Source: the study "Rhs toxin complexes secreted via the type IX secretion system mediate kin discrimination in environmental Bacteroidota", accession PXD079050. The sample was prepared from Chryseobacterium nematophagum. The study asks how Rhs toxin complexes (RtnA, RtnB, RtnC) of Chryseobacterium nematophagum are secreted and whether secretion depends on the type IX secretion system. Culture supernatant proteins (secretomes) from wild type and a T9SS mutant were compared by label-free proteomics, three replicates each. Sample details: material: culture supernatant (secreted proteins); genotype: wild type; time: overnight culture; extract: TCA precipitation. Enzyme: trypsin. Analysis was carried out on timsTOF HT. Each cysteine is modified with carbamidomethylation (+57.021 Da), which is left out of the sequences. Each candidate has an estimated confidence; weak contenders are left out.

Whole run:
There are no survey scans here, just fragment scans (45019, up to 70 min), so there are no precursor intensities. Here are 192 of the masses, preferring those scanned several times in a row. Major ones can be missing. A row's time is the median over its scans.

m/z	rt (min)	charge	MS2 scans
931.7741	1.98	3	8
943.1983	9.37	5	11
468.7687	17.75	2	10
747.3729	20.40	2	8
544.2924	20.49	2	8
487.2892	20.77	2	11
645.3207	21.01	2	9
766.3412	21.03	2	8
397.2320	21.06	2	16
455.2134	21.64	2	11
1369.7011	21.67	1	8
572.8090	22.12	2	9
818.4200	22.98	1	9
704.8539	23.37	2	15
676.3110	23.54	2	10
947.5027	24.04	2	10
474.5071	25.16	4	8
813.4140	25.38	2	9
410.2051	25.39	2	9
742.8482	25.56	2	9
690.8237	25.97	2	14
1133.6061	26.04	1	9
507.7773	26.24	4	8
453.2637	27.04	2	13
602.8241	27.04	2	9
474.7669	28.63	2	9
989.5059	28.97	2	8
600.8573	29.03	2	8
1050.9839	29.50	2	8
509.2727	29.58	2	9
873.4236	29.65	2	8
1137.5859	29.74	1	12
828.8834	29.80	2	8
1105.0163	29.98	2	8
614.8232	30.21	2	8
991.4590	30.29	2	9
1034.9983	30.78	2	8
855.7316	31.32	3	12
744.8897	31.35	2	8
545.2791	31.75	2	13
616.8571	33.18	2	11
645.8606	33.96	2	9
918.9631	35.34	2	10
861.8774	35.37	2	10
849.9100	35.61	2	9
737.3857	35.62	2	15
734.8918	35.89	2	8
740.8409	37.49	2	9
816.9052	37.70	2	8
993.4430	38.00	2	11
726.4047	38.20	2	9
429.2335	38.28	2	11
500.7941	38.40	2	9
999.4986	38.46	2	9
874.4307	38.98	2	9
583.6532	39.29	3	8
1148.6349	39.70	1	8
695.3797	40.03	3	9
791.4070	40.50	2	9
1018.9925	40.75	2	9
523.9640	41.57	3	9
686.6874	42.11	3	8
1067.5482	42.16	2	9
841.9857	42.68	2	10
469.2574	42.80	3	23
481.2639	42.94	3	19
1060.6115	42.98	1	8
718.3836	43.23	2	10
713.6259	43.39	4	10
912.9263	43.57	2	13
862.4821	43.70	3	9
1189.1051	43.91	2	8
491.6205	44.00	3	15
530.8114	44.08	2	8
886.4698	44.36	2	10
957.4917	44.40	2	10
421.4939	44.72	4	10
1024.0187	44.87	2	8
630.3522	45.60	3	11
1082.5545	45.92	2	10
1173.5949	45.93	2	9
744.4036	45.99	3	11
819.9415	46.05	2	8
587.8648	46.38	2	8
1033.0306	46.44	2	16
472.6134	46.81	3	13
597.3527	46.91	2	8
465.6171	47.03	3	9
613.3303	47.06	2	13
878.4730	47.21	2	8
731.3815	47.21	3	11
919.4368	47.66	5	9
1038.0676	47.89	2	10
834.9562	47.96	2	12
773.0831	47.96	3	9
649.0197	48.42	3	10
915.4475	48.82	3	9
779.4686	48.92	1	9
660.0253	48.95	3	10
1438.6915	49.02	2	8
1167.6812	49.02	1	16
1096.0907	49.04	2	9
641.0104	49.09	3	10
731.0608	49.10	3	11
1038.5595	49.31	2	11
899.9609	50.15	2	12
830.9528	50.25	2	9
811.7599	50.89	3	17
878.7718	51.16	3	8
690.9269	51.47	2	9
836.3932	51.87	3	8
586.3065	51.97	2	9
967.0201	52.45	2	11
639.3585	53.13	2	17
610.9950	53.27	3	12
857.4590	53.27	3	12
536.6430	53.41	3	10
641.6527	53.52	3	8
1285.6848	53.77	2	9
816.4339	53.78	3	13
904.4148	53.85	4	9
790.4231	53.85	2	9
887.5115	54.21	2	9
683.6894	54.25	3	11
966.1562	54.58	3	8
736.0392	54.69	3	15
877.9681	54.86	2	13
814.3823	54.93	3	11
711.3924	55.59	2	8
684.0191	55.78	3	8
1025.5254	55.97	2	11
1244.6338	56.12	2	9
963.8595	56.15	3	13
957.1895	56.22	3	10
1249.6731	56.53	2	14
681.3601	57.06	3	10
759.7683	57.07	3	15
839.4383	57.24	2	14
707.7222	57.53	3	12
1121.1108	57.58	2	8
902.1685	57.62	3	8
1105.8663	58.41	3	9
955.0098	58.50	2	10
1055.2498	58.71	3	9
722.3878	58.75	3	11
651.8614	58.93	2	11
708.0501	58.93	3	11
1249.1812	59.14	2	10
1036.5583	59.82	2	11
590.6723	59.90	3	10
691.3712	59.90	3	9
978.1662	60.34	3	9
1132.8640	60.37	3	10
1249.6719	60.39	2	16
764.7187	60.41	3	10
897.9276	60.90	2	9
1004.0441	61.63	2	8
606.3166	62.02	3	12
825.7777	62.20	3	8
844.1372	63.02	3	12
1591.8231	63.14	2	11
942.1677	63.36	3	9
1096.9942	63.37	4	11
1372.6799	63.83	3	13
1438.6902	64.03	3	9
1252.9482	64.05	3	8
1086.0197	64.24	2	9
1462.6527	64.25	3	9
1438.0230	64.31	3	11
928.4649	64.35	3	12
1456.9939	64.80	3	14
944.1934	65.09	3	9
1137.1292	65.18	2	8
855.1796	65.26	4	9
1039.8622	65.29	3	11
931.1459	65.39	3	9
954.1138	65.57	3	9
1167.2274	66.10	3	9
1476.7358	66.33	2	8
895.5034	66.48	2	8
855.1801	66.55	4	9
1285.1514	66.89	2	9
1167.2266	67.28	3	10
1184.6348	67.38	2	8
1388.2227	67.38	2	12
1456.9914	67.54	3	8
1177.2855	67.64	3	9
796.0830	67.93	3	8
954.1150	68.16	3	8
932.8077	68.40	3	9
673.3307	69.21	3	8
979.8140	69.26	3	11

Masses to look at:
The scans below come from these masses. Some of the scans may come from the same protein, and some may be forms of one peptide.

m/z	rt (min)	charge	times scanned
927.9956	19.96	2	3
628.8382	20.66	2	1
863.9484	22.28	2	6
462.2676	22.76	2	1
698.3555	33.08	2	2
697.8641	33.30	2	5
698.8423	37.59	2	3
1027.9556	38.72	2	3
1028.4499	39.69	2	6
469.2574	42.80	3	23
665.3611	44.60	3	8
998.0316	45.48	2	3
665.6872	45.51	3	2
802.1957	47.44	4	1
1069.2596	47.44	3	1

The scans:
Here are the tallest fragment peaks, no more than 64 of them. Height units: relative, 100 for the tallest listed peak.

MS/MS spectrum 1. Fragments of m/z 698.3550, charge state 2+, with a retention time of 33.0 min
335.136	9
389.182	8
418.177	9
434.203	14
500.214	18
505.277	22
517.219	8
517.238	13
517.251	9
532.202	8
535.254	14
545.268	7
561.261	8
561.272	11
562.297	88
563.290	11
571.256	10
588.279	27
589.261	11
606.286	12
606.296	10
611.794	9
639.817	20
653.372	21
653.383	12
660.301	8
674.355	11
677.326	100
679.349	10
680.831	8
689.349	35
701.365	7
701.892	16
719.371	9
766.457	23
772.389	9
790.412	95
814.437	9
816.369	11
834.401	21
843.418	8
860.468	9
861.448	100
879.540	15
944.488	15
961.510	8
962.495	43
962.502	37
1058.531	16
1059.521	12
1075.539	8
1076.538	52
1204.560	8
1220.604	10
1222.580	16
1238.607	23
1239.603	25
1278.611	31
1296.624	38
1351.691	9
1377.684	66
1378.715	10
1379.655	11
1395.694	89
Fragment annotation:
335.14	internal GYN
434.20	b4
505.28	y4
517.24	b5-18
535.25	b5
545.27	y5-17
562.30	y5
588.28	b6-18
589.26	b6-17
606.29	b6
611.79	y11-17(2+)
639.82	y12-18(2+)
660.30	y6-17
677.33	y6
689.35	prec-18(2+)
701.37	b7-18
719.37	b7
790.41	y7
834.40	b8
861.45	y8
944.49	y9-18
962.50	y9
1058.53	y10-18
1059.52	y10-17
1076.54	y10
1222.58	y11-17
1239.60	y11
1278.61	y12-18
1296.62	y12
1395.69	prec
First choice: VGYNTAIN(deam)GPFNK, confident
Source protein: DUF1573 domain-containing protein (D1632_06425, A0A3M7LBB2)

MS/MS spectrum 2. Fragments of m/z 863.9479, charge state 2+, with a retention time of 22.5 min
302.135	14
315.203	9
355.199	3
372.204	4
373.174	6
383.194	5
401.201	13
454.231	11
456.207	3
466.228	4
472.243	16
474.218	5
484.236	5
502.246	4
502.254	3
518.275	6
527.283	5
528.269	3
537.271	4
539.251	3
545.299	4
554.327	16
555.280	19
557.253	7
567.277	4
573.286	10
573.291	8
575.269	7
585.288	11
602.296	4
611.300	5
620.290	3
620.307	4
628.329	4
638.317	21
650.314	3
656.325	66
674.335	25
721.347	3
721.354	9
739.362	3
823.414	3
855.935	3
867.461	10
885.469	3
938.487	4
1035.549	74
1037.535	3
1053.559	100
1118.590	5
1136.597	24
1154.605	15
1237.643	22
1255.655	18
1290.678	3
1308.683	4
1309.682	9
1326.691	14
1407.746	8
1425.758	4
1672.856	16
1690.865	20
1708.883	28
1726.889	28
Fragment annotation:
302.14	b3
315.20	y3
383.19	b4-18
401.20	b4
454.23	b5-18
472.24	b5
518.28	y11-18(2+)
527.28	y11(2+)
554.33	y6
555.28	b6-18
573.29	b6
628.33	y13(2+)
656.33	b7-18
674.34	b7
867.46	y9-18
885.47	y9
938.49	y10-18
1035.55	y11-18
1053.56	y11
1136.60	y12-18
1154.61	y12
1237.64	y13-18
1255.66	y13
1308.68	y14-18
1326.69	y14
1407.75	y15-18
1425.76	y15
1726.89	prec
First choice: TAEVATTPATTEPAAPAK, fairly confident
Source protein: DUF1573 domain-containing protein (D1632_06425, A0A3M7LBB2)

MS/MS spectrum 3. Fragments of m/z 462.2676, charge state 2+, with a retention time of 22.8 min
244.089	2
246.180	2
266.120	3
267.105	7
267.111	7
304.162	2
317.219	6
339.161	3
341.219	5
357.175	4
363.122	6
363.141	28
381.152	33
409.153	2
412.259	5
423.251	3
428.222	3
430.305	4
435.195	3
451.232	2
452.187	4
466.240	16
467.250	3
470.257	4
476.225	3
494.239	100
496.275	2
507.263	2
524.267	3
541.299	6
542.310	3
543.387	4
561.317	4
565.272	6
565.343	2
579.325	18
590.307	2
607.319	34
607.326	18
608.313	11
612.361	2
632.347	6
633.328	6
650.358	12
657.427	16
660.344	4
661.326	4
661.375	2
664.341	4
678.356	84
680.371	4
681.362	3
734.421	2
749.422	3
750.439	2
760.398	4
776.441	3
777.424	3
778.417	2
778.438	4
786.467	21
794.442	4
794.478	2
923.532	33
Fragment annotation:
246.18	y2
267.11	b2
304.16	b5(2+)
317.22	y3
341.22	internal NLI
357.18	internal ENL
363.14	b3-18
381.15	b3
430.31	y4
466.24	a4
470.26	internal ENLI
476.23	b4-18
494.24	b4
543.39	y5
579.33	a5
607.32	b5
650.36	a6
657.43	y6
660.34	b6-18
661.33	b6-17
678.36	b6
760.40	b7-17
777.42	b7
786.47	y7
923.53	prec
First choice: HENLIAVK, confident
Source protein: Aminopeptidase P family protein (D1632_08100, A0A3M7LA11)

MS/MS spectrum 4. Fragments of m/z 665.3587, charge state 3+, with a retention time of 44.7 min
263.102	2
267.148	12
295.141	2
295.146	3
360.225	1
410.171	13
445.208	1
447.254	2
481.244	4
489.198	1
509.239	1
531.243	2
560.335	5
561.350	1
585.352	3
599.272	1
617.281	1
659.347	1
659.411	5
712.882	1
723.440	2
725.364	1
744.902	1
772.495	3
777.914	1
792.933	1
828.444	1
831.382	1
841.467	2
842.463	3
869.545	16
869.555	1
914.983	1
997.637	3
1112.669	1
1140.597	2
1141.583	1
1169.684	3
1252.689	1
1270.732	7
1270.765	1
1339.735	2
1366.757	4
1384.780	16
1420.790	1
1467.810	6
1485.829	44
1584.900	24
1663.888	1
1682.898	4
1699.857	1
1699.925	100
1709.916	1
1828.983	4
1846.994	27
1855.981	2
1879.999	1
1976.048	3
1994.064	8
Fragment annotation:
263.10	internal FN(deam)
267.15	a2
295.15	b2
360.23	y3
410.17	b3
447.25	y4
481.24	a4
509.24	b4
560.34	y5
585.35	y11(2+)
659.41	y6
772.50	y7
841.47	y16-18(2+)
869.55	y8
997.64	y9
1112.67	y10
1169.68	y11
1270.73	y12
1366.76	y13-18
1384.78	y13
1467.81	y14-18
1485.83	y14
1584.90	y15
1682.90	y16-17
1699.93	y16
1828.98	y17-18
1846.99	y17
1994.06	prec
First choice: FFN(deam)VTNTGDKPLVLSNVK, confident
Source protein: DUF1573 domain-containing protein (D1632_06425, A0A3M7LBB2)

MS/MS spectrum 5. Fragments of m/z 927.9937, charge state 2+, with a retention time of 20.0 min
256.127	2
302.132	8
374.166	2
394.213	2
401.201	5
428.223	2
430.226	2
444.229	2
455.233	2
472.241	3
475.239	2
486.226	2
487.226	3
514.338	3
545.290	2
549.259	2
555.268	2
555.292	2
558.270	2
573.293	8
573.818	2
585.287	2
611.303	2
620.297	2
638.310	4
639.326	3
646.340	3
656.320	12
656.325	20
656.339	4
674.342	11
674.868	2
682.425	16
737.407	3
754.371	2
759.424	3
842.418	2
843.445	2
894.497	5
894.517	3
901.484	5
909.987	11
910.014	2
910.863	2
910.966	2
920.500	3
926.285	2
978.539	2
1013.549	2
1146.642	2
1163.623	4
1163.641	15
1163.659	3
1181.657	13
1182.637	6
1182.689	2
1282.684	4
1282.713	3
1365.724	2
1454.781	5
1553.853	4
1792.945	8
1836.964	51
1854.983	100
Against scan 2, the neutral mass is about 128.09 Da heavier. The peaks in common include scan 2's b3, b4, b5, b6 and b7. Shifted by that mass: that scan's y6 to 682.43 (y7 here), y9 to 1013.55 (y10 here), y11 to 1181.66 (y12 here), y12 to 1282.71 (y13 here), y14 to 1454.78 (y15 here).
Fragment annotation:
302.13	b3
401.20	b4
472.24	b5
514.34	y5
545.29	a6
555.27	b6-18
573.29	b6
646.34	a7
656.33	b7-18
674.34	b7
682.43	y7
842.42	b9
894.50	y9-18
1013.55	y10
1163.64	y12-18
1181.66	y12
1282.71	y13
1365.72	y14-18
1454.78	y15
1553.85	y16
1854.98	prec
First choice: TAEVATTPATTEPAAPAKK, fairly confident
Source protein: DUF1573 domain-containing protein (D1632_06425, A0A3M7LBB2)

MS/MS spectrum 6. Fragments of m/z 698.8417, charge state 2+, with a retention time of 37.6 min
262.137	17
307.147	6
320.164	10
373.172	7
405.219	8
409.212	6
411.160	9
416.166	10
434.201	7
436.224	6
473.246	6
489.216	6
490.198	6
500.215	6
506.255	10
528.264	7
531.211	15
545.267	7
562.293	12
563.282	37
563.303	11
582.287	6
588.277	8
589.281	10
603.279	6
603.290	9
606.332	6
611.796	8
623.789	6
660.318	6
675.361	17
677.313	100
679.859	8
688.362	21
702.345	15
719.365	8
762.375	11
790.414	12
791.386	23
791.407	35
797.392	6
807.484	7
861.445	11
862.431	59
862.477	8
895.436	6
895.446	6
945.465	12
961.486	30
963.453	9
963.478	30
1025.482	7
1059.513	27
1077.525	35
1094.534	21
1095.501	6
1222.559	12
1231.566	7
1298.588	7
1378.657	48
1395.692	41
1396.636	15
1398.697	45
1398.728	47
Compared with scan 1, the neutral mass is about 0.97 Da heavier. Recurring here: that scan's b4 and b7. Moved by the same mass: scan 1's y4 to 506.26, y5 to 563.28, y7 to 791.39, y8 to 862.43, y9 to 963.48.
Fragment annotation:
262.14	y2
320.16	b3
409.21	y3
434.20	b4
473.25	y9-18(2+)
506.26	y4
563.28	y5
588.28	b6-18
611.80	y11-18(2+)
702.35	b7-17
719.37	b7
791.39	y7
862.43	y8
945.47	y9-18
963.48	y9
1059.51	y10-18
1077.53	y10
1222.56	y11-18
First choice: VGYNTAIN(deam)GPFN(deam)K, leaning
Source protein: DUF1573 domain-containing protein (D1632_06425, A0A3M7LBB2), if the peptide is right

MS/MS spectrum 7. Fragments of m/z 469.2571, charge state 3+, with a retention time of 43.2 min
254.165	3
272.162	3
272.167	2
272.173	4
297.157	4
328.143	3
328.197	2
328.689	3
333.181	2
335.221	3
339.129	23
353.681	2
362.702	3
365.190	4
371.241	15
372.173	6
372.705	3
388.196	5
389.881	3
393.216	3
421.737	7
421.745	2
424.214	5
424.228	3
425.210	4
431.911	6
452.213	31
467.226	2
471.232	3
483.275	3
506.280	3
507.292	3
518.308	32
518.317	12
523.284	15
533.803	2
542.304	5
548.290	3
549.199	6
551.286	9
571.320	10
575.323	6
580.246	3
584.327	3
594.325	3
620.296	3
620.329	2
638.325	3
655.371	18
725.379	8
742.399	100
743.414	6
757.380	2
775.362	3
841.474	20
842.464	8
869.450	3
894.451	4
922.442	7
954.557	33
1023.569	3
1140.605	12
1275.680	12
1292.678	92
Fragment annotation: none made
First choice: no confident match

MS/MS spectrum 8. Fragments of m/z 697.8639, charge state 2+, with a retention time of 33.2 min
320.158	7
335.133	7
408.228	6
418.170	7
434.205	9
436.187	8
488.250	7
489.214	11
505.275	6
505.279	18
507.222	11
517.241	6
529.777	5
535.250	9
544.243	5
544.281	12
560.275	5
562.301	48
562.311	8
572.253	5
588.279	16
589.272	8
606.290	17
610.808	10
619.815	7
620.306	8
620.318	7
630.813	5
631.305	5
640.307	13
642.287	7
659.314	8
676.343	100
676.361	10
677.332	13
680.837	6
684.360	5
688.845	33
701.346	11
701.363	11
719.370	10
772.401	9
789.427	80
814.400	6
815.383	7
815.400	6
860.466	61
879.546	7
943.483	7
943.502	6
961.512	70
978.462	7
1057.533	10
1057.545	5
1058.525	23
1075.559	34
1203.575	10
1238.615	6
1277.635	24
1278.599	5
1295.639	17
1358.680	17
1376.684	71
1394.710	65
Compared with scan 1, the neutral mass is about 0.98 Da lighter. Recurring here: that scan's b4, b5, b6, b7, y4 and y5. Moved by the same mass: that scan's y6 to 676.34, y7 to 789.43, y8 to 860.47, y9 to 961.51, y10 to 1075.56.
Fragment annotation:
320.16	b3
408.23	y3
434.21	b4
436.19	internal GYNT
488.25	y4-17
505.28	y4
517.24	b5-18
535.25	b5
562.30	y5
588.28	b6-18
606.29	b6
610.81	y11-18(2+)
619.82	y11(2+)
620.32	y11(2+) iso1
659.31	y6-17
676.34	y6
688.85	prec-18(2+)
701.36	b7-18
719.37	b7
772.40	y7-17
789.43	y7
815.40	b8-18
860.47	y8
943.50	y9-18
961.51	y9
1057.55	y10-18
1058.53	y10-17
1075.56	y10
1238.62	y11
1277.64	y12-18
1295.64	y12
1394.71	prec
First choice: VGYNTAINGPFNK, confident
Source protein: DUF1573 domain-containing protein (D1632_06425, A0A3M7LBB2)

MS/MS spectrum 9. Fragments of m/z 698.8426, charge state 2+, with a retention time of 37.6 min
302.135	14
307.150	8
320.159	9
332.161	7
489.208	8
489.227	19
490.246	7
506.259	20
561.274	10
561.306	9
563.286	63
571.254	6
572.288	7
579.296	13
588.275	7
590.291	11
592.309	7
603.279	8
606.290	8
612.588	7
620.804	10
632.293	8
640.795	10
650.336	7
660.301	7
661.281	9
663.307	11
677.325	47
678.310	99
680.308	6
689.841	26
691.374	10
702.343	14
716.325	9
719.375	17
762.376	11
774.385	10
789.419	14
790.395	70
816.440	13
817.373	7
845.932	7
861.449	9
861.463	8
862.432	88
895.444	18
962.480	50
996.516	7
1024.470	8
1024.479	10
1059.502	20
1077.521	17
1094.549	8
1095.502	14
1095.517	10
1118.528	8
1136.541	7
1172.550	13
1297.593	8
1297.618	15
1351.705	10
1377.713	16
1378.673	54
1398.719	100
Compared with scan 1, this peptide measures about 0.98 Da heavier. Shared peaks include scan 1's b6 and b7. Moved by the same mass: that scan's y4 to 506.26, y5 to 563.29, y6 to 678.31, y8 to 862.43, y10 to 1077.52.
Fragment annotation:
320.16	b3
489.23	y4-17
506.26	y4
563.29	y5
588.28	b6-18
606.29	b6
620.80	y11(2+)
640.80	y12-17(2+)
661.28	y6-17
678.31	y6
689.84	prec-18(2+)
691.37	a7
702.34	b7-17
719.38	b7
817.37	b8-17
862.43	y8
1059.50	y10-18
1077.52	y10
1118.53	b11-17
1297.62	y12
First choice: VGYNTAIN(deam)GPFN(deam)K, fairly confident
Source protein: DUF1573 domain-containing protein (D1632_06425, A0A3M7LBB2)

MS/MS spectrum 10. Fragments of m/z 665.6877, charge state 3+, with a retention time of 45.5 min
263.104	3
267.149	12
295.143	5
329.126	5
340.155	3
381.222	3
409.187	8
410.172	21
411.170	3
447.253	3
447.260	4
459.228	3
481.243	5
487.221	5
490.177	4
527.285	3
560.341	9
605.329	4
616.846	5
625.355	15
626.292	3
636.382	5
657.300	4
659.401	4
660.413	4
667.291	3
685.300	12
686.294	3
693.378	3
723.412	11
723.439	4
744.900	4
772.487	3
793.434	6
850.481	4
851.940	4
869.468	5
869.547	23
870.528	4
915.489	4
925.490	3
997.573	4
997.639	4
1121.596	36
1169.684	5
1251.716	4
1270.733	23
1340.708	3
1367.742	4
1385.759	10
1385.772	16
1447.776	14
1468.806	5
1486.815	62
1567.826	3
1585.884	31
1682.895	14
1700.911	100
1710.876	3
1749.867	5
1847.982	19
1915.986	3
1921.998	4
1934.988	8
Against scan 4, the neutral mass is about 0.99 Da heavier. Recurring here: that scan's y4, y5, y6, y7, y8, y9, y11 and y12. Moved by the same mass: that scan's y13 to 1385.76, y14 to 1486.82, y15 to 1585.88, y16 to 1700.91, y17 to 1847.98.
Fragment annotation:
263.10	internal FN(deam)
267.15	a2
295.14	b2
410.17	b3
447.25	y4
560.34	y5
659.40	y6
693.38	y13(2+)
772.49	y7
793.43	y15(2+)
869.55	y8
915.49	y17-18(2+)
997.64	y9
1169.68	y11
1270.73	y12
1367.74	y13-18
1385.76	y13
1468.81	y14-18
1486.82	y14
1585.88	y15
1682.90	y16-18
1700.91	y16
1749.87	b16
1847.98	y17
First choice: FFN(deam)VTN(deam)TGDKPLVLSNVK, leaning / FFNVTN(deam)TGDKPLVLSNVK picked at isotope +1, doubtful
Either deamidation, or the instrument picked a heavier isotope.
Source protein: DUF1573 domain-containing protein (D1632_06425, A0A3M7LBB2)

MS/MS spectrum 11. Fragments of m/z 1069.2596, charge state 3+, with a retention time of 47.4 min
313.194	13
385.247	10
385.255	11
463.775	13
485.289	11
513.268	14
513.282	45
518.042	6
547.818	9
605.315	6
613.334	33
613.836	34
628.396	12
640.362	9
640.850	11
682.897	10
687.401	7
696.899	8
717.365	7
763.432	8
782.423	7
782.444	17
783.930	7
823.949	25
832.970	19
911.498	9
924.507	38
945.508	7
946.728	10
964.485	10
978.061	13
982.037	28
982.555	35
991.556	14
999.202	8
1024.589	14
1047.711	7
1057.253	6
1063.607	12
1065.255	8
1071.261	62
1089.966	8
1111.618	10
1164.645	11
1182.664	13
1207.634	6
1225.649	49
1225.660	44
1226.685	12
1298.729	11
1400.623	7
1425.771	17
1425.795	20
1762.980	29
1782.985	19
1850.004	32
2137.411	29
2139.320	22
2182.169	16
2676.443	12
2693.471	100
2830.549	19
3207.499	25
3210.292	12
Fragment annotation:
385.25	internal IISA
385.26	y3
463.78	y8(2+)
485.29	a4
513.28	b4
613.33	y11(2+)
613.84	y11(2+) iso1
640.36	b12(2+)
696.90	b13(2+)
911.50	b8
982.04	b19-18(2+)
1024.59	b9
1111.62	b10
1164.65	b11-18
1182.66	b11
1207.63	y11-18
1225.65	y11
1225.66	b24(2+)
1298.73	y25(2+)
1425.77	y13
1762.98	b17-18
1850.00	b18-18
2182.17	y21
2676.44	y26-17
2693.47	y26
2830.55	y27
First choice: VLYHPTSIISAPITSTVSIPSDAVENKPLR, fairly confident
Source protein: T9SS C-terminal target domain-containing protein (D1631_16285, A0A3M7TL38)

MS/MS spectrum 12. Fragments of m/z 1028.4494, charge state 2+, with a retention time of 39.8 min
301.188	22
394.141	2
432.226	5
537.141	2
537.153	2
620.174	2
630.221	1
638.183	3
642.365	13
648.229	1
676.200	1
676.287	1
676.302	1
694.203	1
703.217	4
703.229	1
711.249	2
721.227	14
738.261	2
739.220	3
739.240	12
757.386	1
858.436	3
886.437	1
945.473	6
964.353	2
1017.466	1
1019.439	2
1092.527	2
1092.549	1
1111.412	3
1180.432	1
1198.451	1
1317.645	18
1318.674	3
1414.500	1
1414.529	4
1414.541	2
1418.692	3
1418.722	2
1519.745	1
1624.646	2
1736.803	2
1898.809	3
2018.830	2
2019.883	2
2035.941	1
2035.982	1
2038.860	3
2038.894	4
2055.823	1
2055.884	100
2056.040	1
Fragment annotation: none made
First choice: no peptide assigned

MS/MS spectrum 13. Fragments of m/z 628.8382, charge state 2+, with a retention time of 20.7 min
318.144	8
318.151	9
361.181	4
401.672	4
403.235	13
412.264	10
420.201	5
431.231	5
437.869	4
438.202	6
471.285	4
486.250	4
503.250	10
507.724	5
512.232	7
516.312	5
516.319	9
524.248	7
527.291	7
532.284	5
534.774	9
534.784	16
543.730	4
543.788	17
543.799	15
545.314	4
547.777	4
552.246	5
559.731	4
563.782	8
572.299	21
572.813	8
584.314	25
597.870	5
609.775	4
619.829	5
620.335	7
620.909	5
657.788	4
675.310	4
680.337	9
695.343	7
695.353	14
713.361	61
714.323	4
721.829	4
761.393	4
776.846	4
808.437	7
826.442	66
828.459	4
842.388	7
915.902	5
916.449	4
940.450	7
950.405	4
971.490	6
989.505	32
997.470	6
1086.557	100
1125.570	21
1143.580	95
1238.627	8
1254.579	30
Fragment annotation:
318.14	internal GPY
403.24	a4
412.26	y3
431.23	b4
486.25	y8-18(2+)
503.25	internal PYLE
527.29	y4
534.77	y9-18(2+)
543.79	y9(2+)
563.78	y10-17(2+)
572.30	y10(2+)
584.31	y5
619.83	prec-18(2+)
620.34	prec-18(2+) iso1
695.34	y6-18
713.36	y6
808.44	y7-18
826.44	y7
971.49	y8-18
989.51	y8
1086.56	y9
1125.57	y10-18
1143.58	y10
First choice: LGPYLEGDHKK, confident
Source protein: Aminopeptidase P family protein (D1632_08100, A0A3M7LA11)

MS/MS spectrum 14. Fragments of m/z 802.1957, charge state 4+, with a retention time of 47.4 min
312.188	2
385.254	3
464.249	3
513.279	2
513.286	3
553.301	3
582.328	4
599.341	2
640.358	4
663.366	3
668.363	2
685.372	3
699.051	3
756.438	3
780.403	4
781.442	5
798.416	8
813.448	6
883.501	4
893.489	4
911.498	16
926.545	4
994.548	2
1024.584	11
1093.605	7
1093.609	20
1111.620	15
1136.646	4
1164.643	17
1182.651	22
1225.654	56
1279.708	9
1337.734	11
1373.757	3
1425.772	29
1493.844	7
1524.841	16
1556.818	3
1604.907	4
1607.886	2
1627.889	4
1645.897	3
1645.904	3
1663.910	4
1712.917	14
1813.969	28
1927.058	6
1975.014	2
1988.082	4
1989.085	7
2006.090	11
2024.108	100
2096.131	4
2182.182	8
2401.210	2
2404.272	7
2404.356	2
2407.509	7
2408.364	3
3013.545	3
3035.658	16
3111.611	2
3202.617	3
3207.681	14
Same neutral mass as scan 11, at another charge and at about the same time. Shared peaks include scan 11's b9, b10, b11, b12(2+), y3, y11, y13 and y21.
Fragment annotation:
385.25	y3
513.28	b4
599.34	internal PTSIIS
640.36	b12(2+)
699.05	y20(3+)
756.44	y6
780.40	b7-18
798.42	b7
813.45	y15(2+)
883.50	a8
893.49	b8-18
911.50	b8
926.55	y8
1024.58	b9
1093.61	b10-18
1111.62	b10
1164.64	b11-18
1182.65	b11
1225.65	y11
1279.71	b12
1425.77	y13
1493.84	b14
1524.84	y14
1607.89	y15-18
1663.91	b16-18
1712.92	y16
1813.97	y17
1927.06	y18
2006.09	y19-18
2024.11	y19
2182.18	y21
2408.36	y23
First choice: VLYHPTSIISAPITSTVSIPSDAVENKPLR, confident
Source protein: T9SS C-terminal target domain-containing protein (D1631_16285, A0A3M7TL38)

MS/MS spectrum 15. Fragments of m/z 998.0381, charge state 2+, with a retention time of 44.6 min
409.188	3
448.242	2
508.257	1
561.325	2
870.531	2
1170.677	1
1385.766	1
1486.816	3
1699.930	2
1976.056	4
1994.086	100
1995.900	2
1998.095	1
Fragment annotation:
409.19	b3
448.24	y4
508.26	b4
561.33	y5
870.53	y8
1170.68	y11
1385.77	y13
1486.82	y14
1699.93	y16
First choice: FFNVTNTGDKPLVLSN(deam)VK picked at isotope +1, fairly confident
Source protein: DUF1573 domain-containing protein (D1632_06425, A0A3M7LBB2)

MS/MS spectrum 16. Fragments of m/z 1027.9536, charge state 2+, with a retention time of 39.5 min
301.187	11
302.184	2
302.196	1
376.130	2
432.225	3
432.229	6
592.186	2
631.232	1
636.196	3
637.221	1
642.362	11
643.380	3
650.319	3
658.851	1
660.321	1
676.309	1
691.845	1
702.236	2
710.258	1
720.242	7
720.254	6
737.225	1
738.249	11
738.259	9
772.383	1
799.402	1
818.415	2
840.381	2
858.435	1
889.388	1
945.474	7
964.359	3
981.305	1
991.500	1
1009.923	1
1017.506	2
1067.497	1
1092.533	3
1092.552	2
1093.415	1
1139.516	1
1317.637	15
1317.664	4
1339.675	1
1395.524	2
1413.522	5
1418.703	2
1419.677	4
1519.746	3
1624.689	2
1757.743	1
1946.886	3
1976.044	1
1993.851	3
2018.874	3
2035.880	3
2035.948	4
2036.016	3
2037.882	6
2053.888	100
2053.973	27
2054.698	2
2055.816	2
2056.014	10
Fragment annotation:
301.19	y3
376.13	b4
432.23	y4
642.36	y6
650.32	y12-18(2+)
710.26	a7
720.24	b7-18
738.26	b7
840.38	y15(2+)
858.44	y8
945.47	y9
1092.53	y10
1093.42	b10-17
1317.66	y12
1395.52	b13-18
1413.52	b13
1418.70	y13
1519.75	y14
First choice: ASCGCTTPQFSTDPIMPGK, confident
Source protein: DUF1573 domain-containing protein (D1632_06425, A0A3M7LBB2)

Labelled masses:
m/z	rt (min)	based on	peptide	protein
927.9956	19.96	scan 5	TAEVATTPATTEPAAPAKK	DUF1573 domain-containing protein (A0A3M7LBB2)
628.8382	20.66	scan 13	LGPYLEGDHKK	Aminopeptidase P family protein (A0A3M7LA11)
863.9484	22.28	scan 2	TAEVATTPATTEPAAPAK	DUF1573 domain-containing protein (A0A3M7LBB2)
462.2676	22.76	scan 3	HENLIAVK	Aminopeptidase P family protein (A0A3M7LA11)
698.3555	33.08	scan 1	VGYNTAIN(deam)GPFNK	DUF1573 domain-containing protein (A0A3M7LBB2)
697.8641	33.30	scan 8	VGYNTAINGPFNK	DUF1573 domain-containing protein (A0A3M7LBB2)
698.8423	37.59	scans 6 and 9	VGYNTAIN(deam)GPFN(deam)K	DUF1573 domain-containing protein (A0A3M7LBB2)
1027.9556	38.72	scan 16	ASCGCTTPQFSTDPIMPGK	DUF1573 domain-containing protein (A0A3M7LBB2)
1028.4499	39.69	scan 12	unknown	-
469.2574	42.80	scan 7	unknown	-
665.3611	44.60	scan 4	FFN(deam)VTNTGDKPLVLSNVK	DUF1573 domain-containing protein (A0A3M7LBB2)
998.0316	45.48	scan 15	FFNVTNTGDKPLVLSN(deam)VK picked at isotope +1	DUF1573 domain-containing protein (A0A3M7LBB2)
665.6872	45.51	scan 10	FFN(deam)VTN(deam)TGDKPLVLSNVK (uncertain)	DUF1573 domain-containing protein (A0A3M7LBB2)
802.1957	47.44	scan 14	VLYHPTSIISAPITSTVSIPSDAVENKPLR	T9SS C-terminal target domain-containing protein (A0A3M7TL38)
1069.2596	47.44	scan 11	VLYHPTSIISAPITSTVSIPSDAVENKPLR	T9SS C-terminal target domain-containing protein (A0A3M7TL38)

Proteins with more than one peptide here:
- Scans 1, 2, 4, 5, 8, 9, 10, 15 and 16: 5 peptides of DUF1573 domain-containing protein (D1632_06425, A0A3M7LBB2). These scans cover residues 43-79, 85-97 and 123-141 of its 149 residues. Scan 6 may belong here too.
- Scans 3 and 13: 2 peptides of Aminopeptidase P family protein (D1632_08100, A0A3M7LA11). These scans cover residues 513-520 and 570-580 of its 589 residues.